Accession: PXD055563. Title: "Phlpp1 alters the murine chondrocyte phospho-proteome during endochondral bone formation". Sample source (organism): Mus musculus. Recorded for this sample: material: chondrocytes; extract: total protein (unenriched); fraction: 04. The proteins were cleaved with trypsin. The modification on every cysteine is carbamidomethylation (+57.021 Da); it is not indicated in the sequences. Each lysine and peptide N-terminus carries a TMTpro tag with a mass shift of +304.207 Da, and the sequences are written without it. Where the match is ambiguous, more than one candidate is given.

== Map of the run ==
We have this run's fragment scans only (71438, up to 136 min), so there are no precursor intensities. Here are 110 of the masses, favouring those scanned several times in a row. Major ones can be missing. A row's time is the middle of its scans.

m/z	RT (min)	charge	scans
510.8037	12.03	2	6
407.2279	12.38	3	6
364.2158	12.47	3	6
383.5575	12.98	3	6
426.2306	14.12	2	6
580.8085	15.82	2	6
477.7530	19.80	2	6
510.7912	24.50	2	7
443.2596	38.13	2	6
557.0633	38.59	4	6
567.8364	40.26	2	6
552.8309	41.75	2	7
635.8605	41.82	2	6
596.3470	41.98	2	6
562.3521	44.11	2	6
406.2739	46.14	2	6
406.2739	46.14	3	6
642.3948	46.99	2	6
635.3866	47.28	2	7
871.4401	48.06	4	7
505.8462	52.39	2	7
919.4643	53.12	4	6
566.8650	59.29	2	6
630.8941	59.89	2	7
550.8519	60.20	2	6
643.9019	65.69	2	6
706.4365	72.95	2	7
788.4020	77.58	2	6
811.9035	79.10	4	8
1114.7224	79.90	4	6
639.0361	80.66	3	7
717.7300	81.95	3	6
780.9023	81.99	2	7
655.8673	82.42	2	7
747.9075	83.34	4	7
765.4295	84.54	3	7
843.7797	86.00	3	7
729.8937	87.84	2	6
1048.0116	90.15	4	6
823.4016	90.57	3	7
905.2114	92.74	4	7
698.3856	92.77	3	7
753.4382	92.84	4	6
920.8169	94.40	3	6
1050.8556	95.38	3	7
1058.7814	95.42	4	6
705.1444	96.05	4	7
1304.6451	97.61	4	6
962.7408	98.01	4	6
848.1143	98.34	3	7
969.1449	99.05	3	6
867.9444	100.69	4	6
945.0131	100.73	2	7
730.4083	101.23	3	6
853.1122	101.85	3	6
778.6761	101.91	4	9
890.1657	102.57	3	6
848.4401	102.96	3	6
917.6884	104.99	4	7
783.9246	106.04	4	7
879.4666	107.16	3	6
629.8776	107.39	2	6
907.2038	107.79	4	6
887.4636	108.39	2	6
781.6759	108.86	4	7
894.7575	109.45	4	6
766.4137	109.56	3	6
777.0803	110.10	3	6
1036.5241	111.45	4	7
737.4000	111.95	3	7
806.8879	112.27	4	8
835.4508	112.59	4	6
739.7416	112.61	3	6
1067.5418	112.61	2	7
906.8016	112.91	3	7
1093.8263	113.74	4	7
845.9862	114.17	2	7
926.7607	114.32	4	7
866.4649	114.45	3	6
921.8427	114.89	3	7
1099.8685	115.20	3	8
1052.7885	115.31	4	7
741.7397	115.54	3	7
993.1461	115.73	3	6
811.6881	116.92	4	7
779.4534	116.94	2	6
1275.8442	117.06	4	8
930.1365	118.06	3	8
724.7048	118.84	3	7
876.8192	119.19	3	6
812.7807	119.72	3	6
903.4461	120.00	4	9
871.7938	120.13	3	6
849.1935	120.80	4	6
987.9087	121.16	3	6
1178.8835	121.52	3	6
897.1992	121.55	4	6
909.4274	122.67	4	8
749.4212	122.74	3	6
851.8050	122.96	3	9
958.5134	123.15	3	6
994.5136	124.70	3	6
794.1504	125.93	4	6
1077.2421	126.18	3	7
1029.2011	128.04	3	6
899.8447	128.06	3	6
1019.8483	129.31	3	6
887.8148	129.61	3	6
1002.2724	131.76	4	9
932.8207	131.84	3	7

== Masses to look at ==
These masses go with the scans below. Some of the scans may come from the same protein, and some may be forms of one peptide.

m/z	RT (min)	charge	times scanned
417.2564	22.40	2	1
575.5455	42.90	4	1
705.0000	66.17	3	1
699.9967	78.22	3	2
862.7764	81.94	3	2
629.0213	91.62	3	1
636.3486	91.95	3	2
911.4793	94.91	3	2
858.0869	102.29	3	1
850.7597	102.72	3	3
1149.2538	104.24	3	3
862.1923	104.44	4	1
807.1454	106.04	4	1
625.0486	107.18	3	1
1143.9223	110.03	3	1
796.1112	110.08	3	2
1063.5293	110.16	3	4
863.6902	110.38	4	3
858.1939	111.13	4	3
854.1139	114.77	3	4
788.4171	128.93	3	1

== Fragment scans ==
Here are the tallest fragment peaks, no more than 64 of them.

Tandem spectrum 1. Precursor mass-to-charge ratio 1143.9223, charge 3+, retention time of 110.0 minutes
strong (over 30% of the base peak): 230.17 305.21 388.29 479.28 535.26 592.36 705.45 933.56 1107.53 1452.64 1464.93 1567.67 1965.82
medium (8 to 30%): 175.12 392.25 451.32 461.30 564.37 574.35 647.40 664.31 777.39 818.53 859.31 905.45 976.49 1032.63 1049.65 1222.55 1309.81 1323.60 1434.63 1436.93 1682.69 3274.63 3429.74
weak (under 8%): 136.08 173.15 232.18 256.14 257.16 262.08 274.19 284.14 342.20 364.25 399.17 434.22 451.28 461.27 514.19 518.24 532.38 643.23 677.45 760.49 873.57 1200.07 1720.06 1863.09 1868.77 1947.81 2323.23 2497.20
What it could be:
- SSILLDVKPWDDETDMAQLETCVR - 0.99
Source protein: Elongation factor 1-delta (Eef1d, P57776)
Fragment matches: y9 (1107.53), b6 (933.56), y16 (1965.82), b4 (705.45), b3 (592.36), y13 (1567.67), y12 (1452.64), tag ion (305.21), b8 (1464.93), b2 (479.28), y4 (535.26), b5 (818.53), parent (3429.74), b1 (392.25), a3 (564.37), b7 (1032.63), y11 (1323.60), y1 (175.12), y8 (976.49), y14 (1682.69), y6 (777.39), y10 (1222.55), y5 (664.31), a8 (1436.93), y7 (905.45), b3-H2O (574.35), y12-H2O (1434.63), internal DVK (647.40), internal PWDD (514.19), internal VK (532.38), b11 (1863.09), y15 (1868.77), a4 (677.45), b2-H2O (461.27), a2 (451.28), y18 (2497.20), y3 (434.22), y16-H2O (1947.81), b15 (2323.23), y2 (274.19), internal PW-CO (256.14), y4-NH3 (518.24), internal PWD (399.17), internal LDVK (760.49), y2-NH3 (257.16), internal LLD (342.20), internal TC (262.08), internal PW (284.14), a1 (364.25), internal PWDDE (643.23)

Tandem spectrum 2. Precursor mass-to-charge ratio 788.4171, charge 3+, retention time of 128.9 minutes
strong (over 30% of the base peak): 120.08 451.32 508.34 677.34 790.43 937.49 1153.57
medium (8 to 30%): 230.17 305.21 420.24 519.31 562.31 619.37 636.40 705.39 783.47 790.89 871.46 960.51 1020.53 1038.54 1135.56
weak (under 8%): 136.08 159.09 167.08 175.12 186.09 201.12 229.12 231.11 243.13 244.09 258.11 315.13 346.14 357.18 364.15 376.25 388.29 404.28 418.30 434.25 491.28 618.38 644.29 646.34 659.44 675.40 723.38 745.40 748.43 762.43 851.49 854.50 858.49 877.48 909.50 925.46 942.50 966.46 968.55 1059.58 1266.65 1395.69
What it could be:
- DAADLFTDLENAFQGK - 0.99
Source protein: Gamma-tubulin complex component 3 (Tubgcp3, P58854)
Fragment matches: b5 (790.43), b4 (677.34), y2 (508.34), immonium F (120.08), b8 (1153.57), b6 (937.49), y1 (451.32), y3 (636.40), y4 (783.47), y3-NH3 (619.37), b7-H2O (1020.53), b7 (1038.54), tag ion (305.21), b3 (562.31), b8-H2O (1135.56), b1 (420.24), internal DL-CO (201.12), y5 (854.50), b2 (491.28), y6 (968.55), internal LE (243.13), a6 (909.50), internal DL (229.12), b9 (1266.65), internal NA (186.09), internal FTD-H2O (346.14), a5 (762.43), y3-H2O (618.38), internal FTD (364.15), b10 (1395.69), internal ENA (315.13), internal EN (244.09), internal LEN (357.18), internal AAD (258.11)

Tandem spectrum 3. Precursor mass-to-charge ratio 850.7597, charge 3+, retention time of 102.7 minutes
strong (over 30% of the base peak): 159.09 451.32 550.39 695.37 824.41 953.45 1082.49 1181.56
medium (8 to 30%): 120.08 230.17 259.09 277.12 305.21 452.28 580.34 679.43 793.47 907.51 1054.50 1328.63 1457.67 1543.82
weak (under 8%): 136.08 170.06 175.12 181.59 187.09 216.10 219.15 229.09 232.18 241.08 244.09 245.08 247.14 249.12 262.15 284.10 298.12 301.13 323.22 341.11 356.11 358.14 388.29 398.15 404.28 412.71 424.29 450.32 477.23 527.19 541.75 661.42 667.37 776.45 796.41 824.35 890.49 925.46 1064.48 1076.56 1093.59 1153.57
What it could be:
- FQDEEEVFEWNNEVK - 0.99
Source protein: Alpha-aminoadipic semialdehyde dehydrogenase (Aldh7a1, Q9DBF1)
Fragment matches: b6 (1082.49), y1 (451.32), b4 (824.41), y2 (550.39), b5 (953.45), b7 (1181.56), b3 (695.37), immonium W (159.09), immonium F (120.08), b2 (580.34), b1 (452.28), tag ion (305.21), y4 (793.47), y5 (907.51), a6 (1054.50), y3 (679.43), b9 (1457.67), b8 (1328.63), internal EE (259.09), internal FE (277.12), a4 (796.41), a5 (925.46), a7 (1153.57), internal EE-H2O (241.08), y3-H2O (661.42), y5-NH3 (890.49), internal DE (245.08), internal QD (244.09), y6 (1093.59), internal NNE (358.14), internal WN (301.13), a3 (667.37), y4-NH3 (776.45), internal FE-CO (249.12), y6-NH3 (1076.56), a1 (424.29), internal VF-CO (219.15), internal VF (247.14), b6-H2O (1064.48), internal QD-CO (216.10), internal NN (229.09)

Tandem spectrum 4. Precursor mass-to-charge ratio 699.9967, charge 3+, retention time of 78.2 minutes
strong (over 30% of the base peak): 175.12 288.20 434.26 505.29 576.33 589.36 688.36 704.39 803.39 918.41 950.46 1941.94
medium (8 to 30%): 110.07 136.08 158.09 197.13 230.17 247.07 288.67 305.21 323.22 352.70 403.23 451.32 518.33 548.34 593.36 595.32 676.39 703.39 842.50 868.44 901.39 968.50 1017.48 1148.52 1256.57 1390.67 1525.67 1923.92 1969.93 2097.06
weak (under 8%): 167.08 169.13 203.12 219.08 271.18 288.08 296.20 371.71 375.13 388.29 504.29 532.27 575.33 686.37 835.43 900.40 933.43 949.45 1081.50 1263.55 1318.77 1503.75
What it could be:
- EAAQMDMVN[Deamidated]DGVEDLR - 0.99
Source protein: Glutathione S-transferase P 1 (Gstp1, P19157)
Fragment matches: y2 (288.20), y8 (918.41), b2 (505.29), b3 (576.33), b4 (704.39), y6 (688.36), b6 (950.46), y7 (803.39), y1 (175.12), b1 (434.26), y9 (1017.48), internal MD (247.07), tag ion (305.21), y3 (403.23), y1-NH3 (158.09), y8-NH3 (901.39), a4 (676.39), a3 (548.34), y10 (1148.52), b7 (1081.50), b4-H2O (686.37), internal N[Deamidated]DG (288.08), y11 (1263.55), internal MD-CO (219.08), y4 (532.27), internal QMD (375.13), b5 (835.43), y8-H2O (900.40), y2-NH3 (271.18), b6-NH3 (933.43)

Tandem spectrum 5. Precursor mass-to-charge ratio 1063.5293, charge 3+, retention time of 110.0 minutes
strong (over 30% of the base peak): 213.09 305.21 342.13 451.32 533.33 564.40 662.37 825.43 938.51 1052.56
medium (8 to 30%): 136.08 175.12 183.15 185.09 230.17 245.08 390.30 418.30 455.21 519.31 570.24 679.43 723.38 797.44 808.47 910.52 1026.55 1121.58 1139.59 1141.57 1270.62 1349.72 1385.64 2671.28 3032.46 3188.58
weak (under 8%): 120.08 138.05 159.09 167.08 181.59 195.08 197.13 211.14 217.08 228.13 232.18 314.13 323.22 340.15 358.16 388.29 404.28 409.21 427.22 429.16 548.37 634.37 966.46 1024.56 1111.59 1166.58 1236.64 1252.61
What it could be:
- LDEYLNSPLPDEIDEN[Deamidated]SMEDIK - 0.99
Source protein: Chloride intracellular channel protein 4 (Clic4, Q9QYB1)
Fragment matches: b4 (825.43), b5 (938.51), y1 (451.32), b3 (662.37), internal PDE (342.13), b6 (1052.56), b2 (533.33), y2 (564.40), internal PD (213.09), tag ion (305.21), b7-H2O (1121.58), b7 (1139.59), y6 (1026.55), y3 (679.43), b1 (418.30), a4 (797.44), immonium Y (136.08), y4 (808.47), y7 (1141.57), internal PDEID (570.24), internal LPDE (455.21), internal DE (245.08), internal SP (185.09), a5 (910.52), b9 (1349.72), a1 (390.30), y9 (1385.64), internal PL-CO (183.15), y8 (1270.62), parent (3188.58), internal PL (211.14), internal SP-H2O (167.08), a7 (1111.59), b8 (1236.64), y8-H2O (1252.61), a3 (634.37), internal DEI-H2O (340.15), internal DEI (358.16), internal DE-CO (217.08), a6 (1024.56), internal LN (228.13)

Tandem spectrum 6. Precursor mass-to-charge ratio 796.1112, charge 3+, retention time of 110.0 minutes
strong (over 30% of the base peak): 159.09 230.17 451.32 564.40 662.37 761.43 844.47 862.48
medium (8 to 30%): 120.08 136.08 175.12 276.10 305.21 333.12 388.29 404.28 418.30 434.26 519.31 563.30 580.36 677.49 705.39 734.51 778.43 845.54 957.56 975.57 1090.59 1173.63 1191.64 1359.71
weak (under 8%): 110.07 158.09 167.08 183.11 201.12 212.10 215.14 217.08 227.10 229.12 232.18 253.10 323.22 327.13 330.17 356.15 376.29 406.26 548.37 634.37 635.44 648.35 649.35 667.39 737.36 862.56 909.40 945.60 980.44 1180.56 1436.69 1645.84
What it could be:
- EEVVTIDTWM[Oxidation]QGLLK - 0.98
Source protein: Glutathione S-transferase P 1 (Gstp1, P19157) (or a close relative)
Fragment matches: y1 (451.32), y2 (564.40), b3 (662.37), b4 (761.43), b5 (862.48), b5-H2O (844.47), immonium W (159.09), tag ion (305.21), b2 (563.30), b7 (1090.59), y4 (734.51), b8-H2O (1173.63), b6-H2O (957.56), b8 (1191.64), b1 (434.26), y3 (677.49), b6 (975.57), b9-H2O (1359.71), internal M[Oxidation]QG (333.12), y5-NH3 (845.54), internal M[Oxidation]Q (276.10), y5 (862.56), internal TID (330.17), y6-CH4SO (945.60), b12-CH4SO (1645.84), a3 (634.37), internal TI (215.14), internal VT-H2O (183.11), a1 (406.26), internal EV (229.12), internal VT (201.12), internal DT (217.08)

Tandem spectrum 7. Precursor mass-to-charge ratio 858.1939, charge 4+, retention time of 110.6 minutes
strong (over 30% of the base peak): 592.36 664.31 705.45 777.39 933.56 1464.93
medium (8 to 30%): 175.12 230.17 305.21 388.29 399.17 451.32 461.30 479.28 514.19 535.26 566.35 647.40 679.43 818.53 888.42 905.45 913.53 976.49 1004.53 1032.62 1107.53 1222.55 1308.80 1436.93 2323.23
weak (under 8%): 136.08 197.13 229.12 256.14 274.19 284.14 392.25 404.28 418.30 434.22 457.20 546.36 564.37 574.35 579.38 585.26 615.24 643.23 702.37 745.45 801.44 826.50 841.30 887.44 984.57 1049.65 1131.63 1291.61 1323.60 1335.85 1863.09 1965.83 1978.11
The same neutral mass as scan 1, in a different charge state. The peaks in common include scan 1's y5, y6, y7, y8, y9, y10, y11 and y16.
What it could be:
- SSILLDVKPWDDETDMAQLETCVR - 0.99
Source protein: Elongation factor 1-delta (Eef1d, P57776)
Fragment matches: b8 (1464.93), b3 (592.36), b4 (705.45), b6 (933.56), y6 (777.39), y5 (664.31), tag ion (305.21), y7 (905.45), y8 (976.49), y4 (535.26), a8 (1436.93), y9 (1107.53), b2 (479.28), internal PWDD (514.19), b7 (1032.62), b15 (2323.23), y1 (175.12), internal DVK (647.40), b5 (818.53), y7-NH3 (888.42), y10 (1222.55), internal PWD (399.17), a3 (564.37), internal PW (284.14), b11 (1863.09), y7-H2O (887.44), internal PW-CO (256.14), y11 (1323.60), y3 (434.22), y16 (1965.83), internal PWDDE (643.23), y2 (274.19), b1 (392.25), b3-H2O (574.35), internal LD (229.12), b12 (1978.11)

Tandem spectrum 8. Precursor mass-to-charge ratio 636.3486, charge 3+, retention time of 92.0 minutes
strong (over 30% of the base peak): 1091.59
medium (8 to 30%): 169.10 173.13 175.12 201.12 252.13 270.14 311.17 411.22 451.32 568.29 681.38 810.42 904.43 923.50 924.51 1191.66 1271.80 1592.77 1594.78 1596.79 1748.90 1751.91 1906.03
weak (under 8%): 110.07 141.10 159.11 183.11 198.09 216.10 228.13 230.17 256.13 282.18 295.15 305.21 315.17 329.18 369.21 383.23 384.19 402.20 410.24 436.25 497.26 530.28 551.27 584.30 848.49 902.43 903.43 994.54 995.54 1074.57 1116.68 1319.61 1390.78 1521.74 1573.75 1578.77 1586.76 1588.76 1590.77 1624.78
What it could be: no peptide assigned

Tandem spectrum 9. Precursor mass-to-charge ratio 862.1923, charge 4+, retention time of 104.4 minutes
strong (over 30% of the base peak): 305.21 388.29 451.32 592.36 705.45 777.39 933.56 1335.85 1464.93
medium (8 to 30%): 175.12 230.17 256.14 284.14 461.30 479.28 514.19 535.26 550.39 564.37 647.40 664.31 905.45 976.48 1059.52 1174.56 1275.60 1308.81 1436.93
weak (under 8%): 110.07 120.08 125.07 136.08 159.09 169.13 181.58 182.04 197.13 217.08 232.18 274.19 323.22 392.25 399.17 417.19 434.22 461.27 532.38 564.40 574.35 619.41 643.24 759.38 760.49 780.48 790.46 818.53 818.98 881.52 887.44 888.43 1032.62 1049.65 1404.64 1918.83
Against scan 7, this peptide measures about 15.99 Da heavier. The peaks in common include scan 7's y1, y2, y3, y4, y5, y6, y7 and y8.
What it could be:
- SSILLDVKPWDDETDM[Oxidation]AQLETCVR - 0.99
Source protein: Elongation factor 1-delta (Eef1d, P57776)
Fragment matches: b8 (1464.93), b3 (592.36), b4 (705.45), y6 (777.39), b6 (933.56), tag ion (305.21), y5 (664.31), y7 (905.45), y4 (535.26), a8 (1436.93), y8 (976.48), b2 (479.28), y1 (175.12), y9-CH4SO (1059.52), a3 (564.37), internal PWDD (514.19), internal DVK (647.40), internal PW-CO (256.14), y10-CH4SO (1174.56), internal PW (284.14), y11-CH4SO (1275.60), b7 (1032.62), b5 (818.53), y7-NH3 (888.43), internal LDVK (760.49), b1 (392.25), internal VK (532.38), y7-H2O (887.44), b2-H2O (461.27), internal PWD (399.17), y3 (434.22), internal PWDDE (643.24), immonium W (159.09), y12-CH4SO (1404.64), y3-NH3 (417.19), y2 (274.19), y6-H2O (759.38), internal TD (217.08), b3-H2O (574.35)
Another precursor seems to contribute: VETGVLKPGM[Oxidation]VVTFAPVNVTTEVK (4+), giving y1 (451.32), y2 (550.39), y4 (780.48), b5 (790.46), y5 (881.52), b7 (1335.85)

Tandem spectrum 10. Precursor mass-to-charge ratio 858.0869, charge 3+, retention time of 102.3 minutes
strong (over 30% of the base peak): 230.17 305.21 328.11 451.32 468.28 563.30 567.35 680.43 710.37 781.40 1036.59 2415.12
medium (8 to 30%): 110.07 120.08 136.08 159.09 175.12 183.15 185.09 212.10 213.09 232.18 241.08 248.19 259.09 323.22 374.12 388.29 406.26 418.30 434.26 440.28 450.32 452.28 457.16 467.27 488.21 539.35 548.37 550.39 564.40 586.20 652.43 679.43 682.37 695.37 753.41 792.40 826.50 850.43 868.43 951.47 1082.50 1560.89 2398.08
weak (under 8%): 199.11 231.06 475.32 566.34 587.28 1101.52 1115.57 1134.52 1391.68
Compared with scan 3, this peptide measures about 21.98 Da heavier. Recurring here: scan 3's b1, b3, b6, y1, y2 and y3.
What it could be:
- FQDEEEVFEWNNEVK with a sodium ion in place of a proton (+21.982 Da) (unlocalised) - 0.90
Source protein: Alpha-aminoadipic semialdehyde dehydrogenase (Aldh7a1, Q9DBF1)
Fragment matches: y1 (451.32), tag ion (305.21), immonium F (120.08), b3 (695.37), y2 (550.39), b6 (1082.50), y3 (679.43), b1 (452.28), immonium W (159.09), y8 (1391.68)

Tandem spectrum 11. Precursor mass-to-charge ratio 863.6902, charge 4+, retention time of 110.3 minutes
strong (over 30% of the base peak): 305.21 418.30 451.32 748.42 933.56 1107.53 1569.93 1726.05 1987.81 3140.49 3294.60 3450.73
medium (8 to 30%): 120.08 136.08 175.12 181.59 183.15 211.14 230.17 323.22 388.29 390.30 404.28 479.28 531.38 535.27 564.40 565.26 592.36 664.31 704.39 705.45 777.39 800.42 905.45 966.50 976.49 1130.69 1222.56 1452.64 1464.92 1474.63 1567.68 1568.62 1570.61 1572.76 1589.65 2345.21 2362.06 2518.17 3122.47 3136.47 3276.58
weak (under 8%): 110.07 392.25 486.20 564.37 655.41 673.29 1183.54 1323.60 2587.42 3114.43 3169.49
Against scan 7, this peptide measures about 21.99 Da heavier. Shared peaks include that scan's y4, y5, y6, y7, y8, y9, y10 and y11. Shifted by that mass: that scan's b15 to 2345.21, y16 to 1987.81.
What it could be:
- SSILLDVKPWDDETDMAQLETCVR and a sodium ion in place of a proton (+21.982 Da), position not fixed by the fragments - 0.90
Source protein: Elongation factor 1-delta (Eef1d, P57776)
Fragment matches: y9 (1107.53), b6 (933.56), y16 (1987.81), tag ion (305.21), y1 (175.12), y4 (535.27), y12 (1452.64), b4 (705.45), b15 (2345.21), y6 (777.39), b8 (1464.92), y8 (976.49), y5 (664.31), b3 (592.36), y13 (1589.65), y7 (905.45), b2 (479.28), y10 (1222.56), y11 (1323.60), b1 (392.25), a3 (564.37)

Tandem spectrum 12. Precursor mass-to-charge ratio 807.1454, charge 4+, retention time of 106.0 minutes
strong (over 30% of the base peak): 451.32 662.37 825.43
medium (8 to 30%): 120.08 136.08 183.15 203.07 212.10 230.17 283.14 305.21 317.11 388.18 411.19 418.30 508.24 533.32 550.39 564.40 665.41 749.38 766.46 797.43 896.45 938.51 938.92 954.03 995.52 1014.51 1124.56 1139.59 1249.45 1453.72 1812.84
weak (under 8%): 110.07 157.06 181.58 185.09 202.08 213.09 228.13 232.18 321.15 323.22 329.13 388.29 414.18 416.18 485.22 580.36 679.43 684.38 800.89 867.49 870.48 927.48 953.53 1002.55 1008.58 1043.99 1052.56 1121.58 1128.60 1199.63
Relative to scan 5, the neutral mass is about 36.99 Da heavier. The peaks in common include scan 5's b3, b4, b5, b6, b7, y1, y2 and y3.
What it could be:
- LDEYLNSPLPDEIDENSM[Oxidation]EDIK with a sodium ion in place of a proton (+21.982 Da) (unlocalised) - 0.75
- LDEYLNSPLP[Oxidation]DEIDENSMEDIK with a sodium ion in place of a proton (+21.982 Da) (unlocalised) - 0.10
Source protein: Chloride intracellular channel protein 4 (Clic4, Q9QYB1)
Fragment matches (first sequence): y1 (451.32), b4 (825.43), b3 (662.37), y13-CH4SO (1812.84), b5 (938.51), immonium Y (136.08), a4 (797.43), b2 (533.32), y2 (564.40), tag ion (305.21), b1 (418.30), y13 2+ (938.92), b7 (1139.59), b7-H2O (1121.58), internal SP (185.09), y3 (679.43), internal PD (213.09), b6 (1052.56), internal LN (228.13), y15 2+ (1043.99), internal NS (202.08)

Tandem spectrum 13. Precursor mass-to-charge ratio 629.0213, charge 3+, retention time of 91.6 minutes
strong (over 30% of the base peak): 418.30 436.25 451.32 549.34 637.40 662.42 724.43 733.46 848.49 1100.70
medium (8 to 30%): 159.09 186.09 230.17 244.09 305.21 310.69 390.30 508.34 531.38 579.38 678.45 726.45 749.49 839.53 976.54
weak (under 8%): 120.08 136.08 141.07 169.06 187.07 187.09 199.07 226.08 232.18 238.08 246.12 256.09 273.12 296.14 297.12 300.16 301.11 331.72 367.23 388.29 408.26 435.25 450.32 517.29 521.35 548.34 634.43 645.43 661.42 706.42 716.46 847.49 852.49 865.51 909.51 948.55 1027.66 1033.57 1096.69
What it could be:
- MLLADQGQSWK - 0.99
Source protein: Glutathione S-transferase P 1 (Gstp1, P19157) (or a close relative)
Fragment matches: y1 (451.32), b2 (549.34), b3 (662.42), b1 (436.25), b5 (848.49), y3 (724.43), y2 (637.40), b4 (733.46), tag ion (305.21), immonium W (159.09), internal DQ (244.09), internal QG (186.09), b6 (976.54), y2-NH3 2+ (310.69), a3 (634.43), a1 (408.26), internal AD (187.07), a2 (521.35), b7 (1033.57), y5 (909.51), internal GQS (273.12), internal DQG (301.11), internal LAD (300.16), y4 (852.49), y3-H2O (706.42), a6 (948.55)

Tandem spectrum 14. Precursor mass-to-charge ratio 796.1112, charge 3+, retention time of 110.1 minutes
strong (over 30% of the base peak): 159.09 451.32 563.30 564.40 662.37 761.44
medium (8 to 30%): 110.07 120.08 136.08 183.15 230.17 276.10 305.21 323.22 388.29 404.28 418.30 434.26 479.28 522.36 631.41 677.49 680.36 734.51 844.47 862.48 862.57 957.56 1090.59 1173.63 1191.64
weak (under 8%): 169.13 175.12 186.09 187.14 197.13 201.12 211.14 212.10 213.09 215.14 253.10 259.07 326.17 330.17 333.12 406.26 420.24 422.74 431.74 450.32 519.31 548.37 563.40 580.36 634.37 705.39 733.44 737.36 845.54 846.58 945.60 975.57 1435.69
Same precursor as scan 6 and at about the same time. The peaks in common include that scan's b6, b7, b8, y1, y2, y3, y4 and y5.
What it could be:
- EEVVTIDTWM[Oxidation]QGLLK - 0.80
- EEVVTIDTW[Oxidation]MQGLLK - 0.20
Source protein: Glutathione S-transferase P 1 (Gstp1, P19157) (or a close relative)
Fragment matches (first sequence): y1 (451.32), b4 (761.44), y2 (564.40), b3 (662.37), immonium W (159.09), b2 (563.30), b5 (862.48), b5-H2O (844.47), tag ion (305.21), b7 (1090.59), y4 (734.51), b1 (434.26), b8-H2O (1173.63), b8 (1191.64), y3 (677.49), b6-H2O (957.56), internal M[Oxidation]Q (276.10), y5 (862.57), y6-CH4SO (945.60), y5-NH3 (845.54), internal M[Oxidation]QG (333.12), a3 (634.37), b6 (975.57), internal TI (215.14), internal TID (330.17), internal VT (201.12), a1 (406.26), internal TI-CO (187.14), internal TI-H2O (197.13), a4 (733.44), internal QG (186.09)

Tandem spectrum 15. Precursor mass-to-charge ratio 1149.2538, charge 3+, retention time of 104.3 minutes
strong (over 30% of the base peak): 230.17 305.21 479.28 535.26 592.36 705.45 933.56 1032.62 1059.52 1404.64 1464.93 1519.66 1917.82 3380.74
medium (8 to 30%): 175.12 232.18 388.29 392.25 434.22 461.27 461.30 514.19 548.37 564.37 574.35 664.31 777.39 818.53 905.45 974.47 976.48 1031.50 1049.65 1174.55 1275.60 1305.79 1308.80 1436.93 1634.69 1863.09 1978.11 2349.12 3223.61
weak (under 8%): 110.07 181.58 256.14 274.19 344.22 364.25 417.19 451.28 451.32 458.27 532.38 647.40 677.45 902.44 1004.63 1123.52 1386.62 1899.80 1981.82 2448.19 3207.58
The same neutral mass as scan 9, at another charge and at about the same time. Recurring here: that scan's y1, y2, y3, y4, y5, y6, y7 and y8.
What it could be:
- SSILLDVKPWDDETDM[Oxidation]AQLETCVR - 0.99
Source protein: Elongation factor 1-delta (Eef1d, P57776)
Fragment matches: b6 (933.56), y9-CH4SO (1059.52), y16-CH4SO (1917.82), b8 (1464.93), b4 (705.45), b3 (592.36), tag ion (305.21), y13-CH4SO (1519.66), y12-CH4SO (1404.64), b2 (479.28), y4 (535.26), b7 (1032.62), y1 (175.12), a3 (564.37), b5 (818.53), y8 (976.48), b1 (392.25), y11-CH4SO (1275.60), y6 (777.39), a8 (1436.93), y14-CH4SO (1634.69), y5 (664.31), y7 (905.45), b11 (1863.09), y3 (434.22), y10-CH4SO (1174.55), b12 (1978.11), internal PWDD (514.19), b2-H2O (461.27), b3-H2O (574.35), internal VK (532.38), y16 (1981.82), y9 (1123.52), internal DVK (647.40), a1 (364.25), y2 (274.19), a2 (451.28), a4 (677.45), a7 (1004.63), y3-NH3 (417.19)

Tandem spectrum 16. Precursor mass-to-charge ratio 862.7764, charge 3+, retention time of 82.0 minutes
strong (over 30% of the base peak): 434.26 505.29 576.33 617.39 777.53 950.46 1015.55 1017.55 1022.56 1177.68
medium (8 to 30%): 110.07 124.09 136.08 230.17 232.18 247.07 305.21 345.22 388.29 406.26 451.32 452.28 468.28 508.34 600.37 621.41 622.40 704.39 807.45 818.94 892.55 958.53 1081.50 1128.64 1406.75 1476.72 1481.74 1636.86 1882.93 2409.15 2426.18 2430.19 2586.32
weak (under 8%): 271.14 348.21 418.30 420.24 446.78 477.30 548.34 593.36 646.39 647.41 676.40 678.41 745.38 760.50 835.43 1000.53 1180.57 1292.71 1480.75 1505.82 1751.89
Relative to scan 4, this peptide measures about 488.34 Da heavier. Shared peaks include that scan's b1, b2, b3, b4, b5, b6 and b7. Moved by the same mass: scan 4's y8 to 1406.75 (y10 here), y9 to 1505.82 (y11 here), y10 to 1636.86 (y12 here), y11 to 1751.89 (y13 here).
What it could be:
- EAAQMDMVNDGVEDLRGK - 0.99
Source protein: Glutathione S-transferase P 1 (Gstp1, P19157)
Fragment matches: y4 (777.53), y8 (1177.68), b1 (434.26), b6 (950.46), b3 (576.33), b2 (505.29), b4 (704.39), tag ion (305.21), y1 (451.32), y10 (1406.75), y2 (508.34), b7 (1081.50), a1 (406.26), parent (2586.32), y12 (1636.86), y14 (1882.93), y12 2+ (818.94), y5 (892.55), internal MD (247.07), y11 (1505.82), a4 (676.40), a2 (477.30), y9 (1292.71), a3 (548.34), y4-NH3 (760.50), b8 (1180.57), y3-NH3 (647.41), b5 (835.43), internal AAQ (271.14), y5 2+ (446.78), y13 (1751.89)

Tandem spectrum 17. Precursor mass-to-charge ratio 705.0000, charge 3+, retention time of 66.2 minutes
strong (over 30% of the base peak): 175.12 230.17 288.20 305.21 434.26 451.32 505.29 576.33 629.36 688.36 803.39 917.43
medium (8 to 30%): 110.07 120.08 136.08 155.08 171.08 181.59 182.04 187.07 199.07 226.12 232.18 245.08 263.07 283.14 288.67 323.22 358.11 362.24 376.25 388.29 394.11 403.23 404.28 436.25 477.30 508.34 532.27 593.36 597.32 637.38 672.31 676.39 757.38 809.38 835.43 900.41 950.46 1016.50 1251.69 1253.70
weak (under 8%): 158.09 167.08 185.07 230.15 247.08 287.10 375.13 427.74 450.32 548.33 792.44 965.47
Against scan 4, the neutral mass is about 15.01 Da heavier. Recurring here: scan 4's b5, b6, y1, y2, y3, y4, y6 and y7.
What it could be:
- EAAQMDM[Oxidation]VNDGVEDLR - 0.99
Source protein: Glutathione S-transferase P 1 (Gstp1, P19157)
Fragment matches: y2 (288.20), b3 (576.33), y6 (688.36), b2 (505.29), y8 (917.43), b1 (434.26), tag ion (305.21), y1 (175.12), y7 (803.39), b6 (950.46), y8-NH3 (900.41), internal DM[Oxidation] (263.07), y9 (1016.50), y4 (532.27), internal MDM[Oxidation] (394.11), b5 (835.43), internal ED (245.08), a2 (477.30), y3 (403.23), internal QMD (375.13), internal MD (247.08), y1-NH3 (158.09), a3 (548.33), internal NDG (287.10)

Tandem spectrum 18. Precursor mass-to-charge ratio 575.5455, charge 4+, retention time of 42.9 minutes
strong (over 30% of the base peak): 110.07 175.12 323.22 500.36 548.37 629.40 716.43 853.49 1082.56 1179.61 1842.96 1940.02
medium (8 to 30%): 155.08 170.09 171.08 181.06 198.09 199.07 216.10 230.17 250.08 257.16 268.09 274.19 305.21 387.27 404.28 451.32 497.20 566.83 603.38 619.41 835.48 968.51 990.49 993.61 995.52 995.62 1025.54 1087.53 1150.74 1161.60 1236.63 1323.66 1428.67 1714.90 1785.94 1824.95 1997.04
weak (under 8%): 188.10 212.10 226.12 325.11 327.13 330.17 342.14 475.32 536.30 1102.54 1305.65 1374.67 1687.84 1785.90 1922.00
What it could be:
- QSSGPGASSGPGGDHSELIVR - 0.99
Source protein: a variant or close relative of Elongation factor 1-delta (Eef1d, P57776)
Fragment matches: y6 (716.43), y7 (853.49), y11 (1179.61), y1 (175.12), y5 (629.40), y10 (1082.56), immonium H (110.07), y4 (500.36), y12 (1236.63), b14-H2O (1428.67), y9 (1025.54), internal GAS-H2O (198.09), internal GP (155.08), y7-H2O (835.48), y11-H2O (1161.60), y13 (1323.66), tag ion (305.21), y3 (387.27), y2-NH3 (257.16), y8 (968.51), y2 (274.19), internal GAS (216.10), y13-H2O (1305.65), internal GPG (212.10), internal SEL (330.17), internal PGGD (327.13), b10-H2O (1102.54), internal PGA (226.12)

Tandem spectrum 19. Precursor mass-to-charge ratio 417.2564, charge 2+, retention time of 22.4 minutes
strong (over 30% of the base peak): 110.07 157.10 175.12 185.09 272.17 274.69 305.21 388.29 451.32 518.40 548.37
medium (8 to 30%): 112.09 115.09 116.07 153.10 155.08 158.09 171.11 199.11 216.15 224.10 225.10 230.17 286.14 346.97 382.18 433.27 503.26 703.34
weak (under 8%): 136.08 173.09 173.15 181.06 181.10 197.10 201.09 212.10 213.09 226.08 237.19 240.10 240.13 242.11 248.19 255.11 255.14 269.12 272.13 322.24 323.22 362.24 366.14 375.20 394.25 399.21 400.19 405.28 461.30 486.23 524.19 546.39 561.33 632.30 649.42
What it could be: unidentified

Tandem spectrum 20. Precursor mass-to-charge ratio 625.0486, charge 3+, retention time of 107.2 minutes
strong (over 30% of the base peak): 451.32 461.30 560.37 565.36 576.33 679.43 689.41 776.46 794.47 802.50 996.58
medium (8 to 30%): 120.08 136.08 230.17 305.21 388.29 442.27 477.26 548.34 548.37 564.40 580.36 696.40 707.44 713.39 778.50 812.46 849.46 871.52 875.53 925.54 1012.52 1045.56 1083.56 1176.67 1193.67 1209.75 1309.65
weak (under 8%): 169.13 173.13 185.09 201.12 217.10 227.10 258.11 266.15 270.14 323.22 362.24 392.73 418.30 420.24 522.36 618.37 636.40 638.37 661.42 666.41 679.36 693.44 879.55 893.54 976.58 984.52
What it could be:
- GVVFSVTTVDLK - 0.99
Source protein: Chloride intracellular channel protein 4 (Clic4, Q9QYB1)
Fragment matches: y1 (451.32), b5-H2O (776.46), b3 (560.37), b5 (794.47), y3 (679.43), b2 (461.30), b4 (707.44), y2 (564.40), immonium F (120.08), tag ion (305.21), b6-H2O (875.53), y4 (778.50), b6 (893.54), b7-H2O (976.58), y5 (879.55), b1 (362.24), y3-H2O (661.42)
Another precursor seems to contribute: DGVILCTLMNK (3+), giving b2 (477.26), y2 (565.36), b3 (576.33), b4 (689.41), y3 (696.40), b5 (802.50), b8 (1176.67)

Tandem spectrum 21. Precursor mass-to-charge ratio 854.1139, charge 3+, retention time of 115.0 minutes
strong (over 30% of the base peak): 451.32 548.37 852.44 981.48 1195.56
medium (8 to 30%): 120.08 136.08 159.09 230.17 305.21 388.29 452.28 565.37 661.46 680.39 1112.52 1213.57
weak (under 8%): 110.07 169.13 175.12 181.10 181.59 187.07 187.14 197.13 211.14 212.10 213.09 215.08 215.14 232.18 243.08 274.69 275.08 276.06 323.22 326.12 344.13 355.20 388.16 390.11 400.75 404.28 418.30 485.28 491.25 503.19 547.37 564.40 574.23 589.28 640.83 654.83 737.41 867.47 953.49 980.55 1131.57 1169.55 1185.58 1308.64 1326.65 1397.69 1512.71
What it could be:
- FLDGDEMTLADCNLLPK - 0.99
Source protein: Chloride intracellular channel protein 4 (Clic4, Q9QYB1)
Fragment matches: y2 (548.37), b6 (981.48), b8-H2O (1195.56), y1 (451.32), b5 (852.44), b8 (1213.57), b3 (680.39), tag ion (305.21), b7 (1112.52), b1 (452.28), y3 (661.46), immonium F (120.08), b2 (565.37), b4 (737.41), internal CN (275.08), b11 (1512.71), b10 (1397.69), internal TL-H2O (197.13), internal DC (276.06), internal DCNL (503.19), internal TL (215.14), b9-H2O (1308.64), internal CNL (388.16), internal DCN (390.11), a6 (953.49), y2 2+ (274.69), b9 (1326.65), a8 (1185.58), internal TL-CO (187.14), internal LP (211.14), internal AD (187.07)

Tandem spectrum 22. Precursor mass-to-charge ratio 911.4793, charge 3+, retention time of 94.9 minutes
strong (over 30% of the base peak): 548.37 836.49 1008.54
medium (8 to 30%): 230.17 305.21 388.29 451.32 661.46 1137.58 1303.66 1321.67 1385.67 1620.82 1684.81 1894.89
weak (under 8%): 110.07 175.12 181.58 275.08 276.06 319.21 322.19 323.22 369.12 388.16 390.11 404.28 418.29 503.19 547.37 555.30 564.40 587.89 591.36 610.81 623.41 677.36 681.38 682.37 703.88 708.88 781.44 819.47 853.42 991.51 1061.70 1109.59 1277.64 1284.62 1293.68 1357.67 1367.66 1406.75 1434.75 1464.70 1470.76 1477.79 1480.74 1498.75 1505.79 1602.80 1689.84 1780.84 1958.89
Compared with scan 21, this peptide measures about 172.10 Da heavier. The peaks in common include scan 21's y1, y2 and y3. Moved by the same mass: scan 21's b7 to 1284.62 (b8 here), b8 to 1385.67 (b9 here), b9 to 1498.75 (b10 here), b11 to 1684.81 (b12 here).
What it could be:
- RFLDGDEM[Oxidation]TLADCNLLPK - 0.99
Source protein: Chloride intracellular channel protein 4 (Clic4, Q9QYB1)
Fragment matches: y2 (548.37), b6 (1008.54), b4 (836.49), y1 (451.32), b12-CH4SO (1620.82), b7 (1137.58), b9-CH4SO (1321.67), tag ion (305.21), y3 (661.46), b14-CH4SO (1894.89), b9 (1385.67), b12 (1684.81), b10-CH4SO (1434.75), b9-H2O (1367.66), b14 (1958.89), b11-CH4SO (1505.79), a9 (1357.67), b10 (1498.75), b8 (1284.62), internal CN (275.08), b4-NH3 (819.47), internal DC (276.06), b13-CH4SO (1780.84), b6-NH3 (991.51), a7 (1109.59), internal DCN (390.11), b10-H2O (1480.74), a10 (1470.76), b2-NH3 (591.36), internal DCNL (503.19), internal CNL (388.16)

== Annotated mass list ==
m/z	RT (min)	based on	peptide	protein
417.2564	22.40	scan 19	unlabelled	-
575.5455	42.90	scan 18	QSSGPGASSGPGGDHSELIVR	a variant or close relative of Eef1d
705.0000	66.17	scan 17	EAAQMDM[Oxidation]VNDGVEDLR	Gstp1
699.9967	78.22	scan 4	EAAQMDMVN[Deamidated]DGVEDLR	Gstp1
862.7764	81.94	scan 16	EAAQMDMVNDGVEDLRGK	Gstp1
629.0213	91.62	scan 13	MLLADQGQSWK	Gstp1 (or a close relative)
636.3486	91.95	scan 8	unlabelled	-
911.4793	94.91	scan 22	RFLDGDEM[Oxidation]TLADCNLLPK	Clic4
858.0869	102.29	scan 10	FQDEEEVFEWNNEVK + a sodium ion in place of a proton (+21.982 Da) (site open)	Aldh7a1
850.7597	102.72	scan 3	FQDEEEVFEWNNEVK	Aldh7a1
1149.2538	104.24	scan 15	SSILLDVKPWDDETDM[Oxidation]AQLETCVR	Eef1d
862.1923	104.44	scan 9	SSILLDVKPWDDETDM[Oxidation]AQLETCVR	Eef1d
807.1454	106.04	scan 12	LDEYLNSPLPDEIDENSM[Oxidation]EDIK + a sodium ion in place of a proton (+21.982 Da) (site open) (site uncertain)	Clic4
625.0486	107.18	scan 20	GVVFSVTTVDLK	Clic4
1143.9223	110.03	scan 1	SSILLDVKPWDDETDMAQLETCVR	Eef1d
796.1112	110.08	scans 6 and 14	EEVVTIDTWM[Oxidation]QGLLK	Gstp1 (or a close relative)
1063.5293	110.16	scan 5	LDEYLNSPLPDEIDEN[Deamidated]SMEDIK	Clic4
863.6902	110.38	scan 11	SSILLDVKPWDDETDMAQLETCVR and a sodium ion in place of a proton (+21.982 Da), position not fixed by the fragments	Eef1d
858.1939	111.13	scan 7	SSILLDVKPWDDETDMAQLETCVR	Eef1d
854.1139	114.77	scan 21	FLDGDEMTLADCNLLPK	Clic4
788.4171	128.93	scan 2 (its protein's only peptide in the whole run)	DAADLFTDLENAFQGK	Tubgcp3 (rests on one peptide)

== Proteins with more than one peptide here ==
- Scans 1, 7, 9, 11, 15 and 18: 2 peptides of Elongation factor 1-delta (Eef1d, P57776) or of its close relatives.
- Scans 4, 6, 13, 14, 16 and 17: 4 peptides of Glutathione S-transferase P 1 (Gstp1, P19157). These scans cover residues 20-45 and 86-103 of its 210 residues. 2 of the peptides could also come from a close relative.
- Scans 5, 12, 20, 21 and 22: 4 peptides of Chloride intracellular channel protein 4 (Clic4, Q9QYB1). These scans cover residues 49-60, 151-172 and 177-194 of its 253 residues.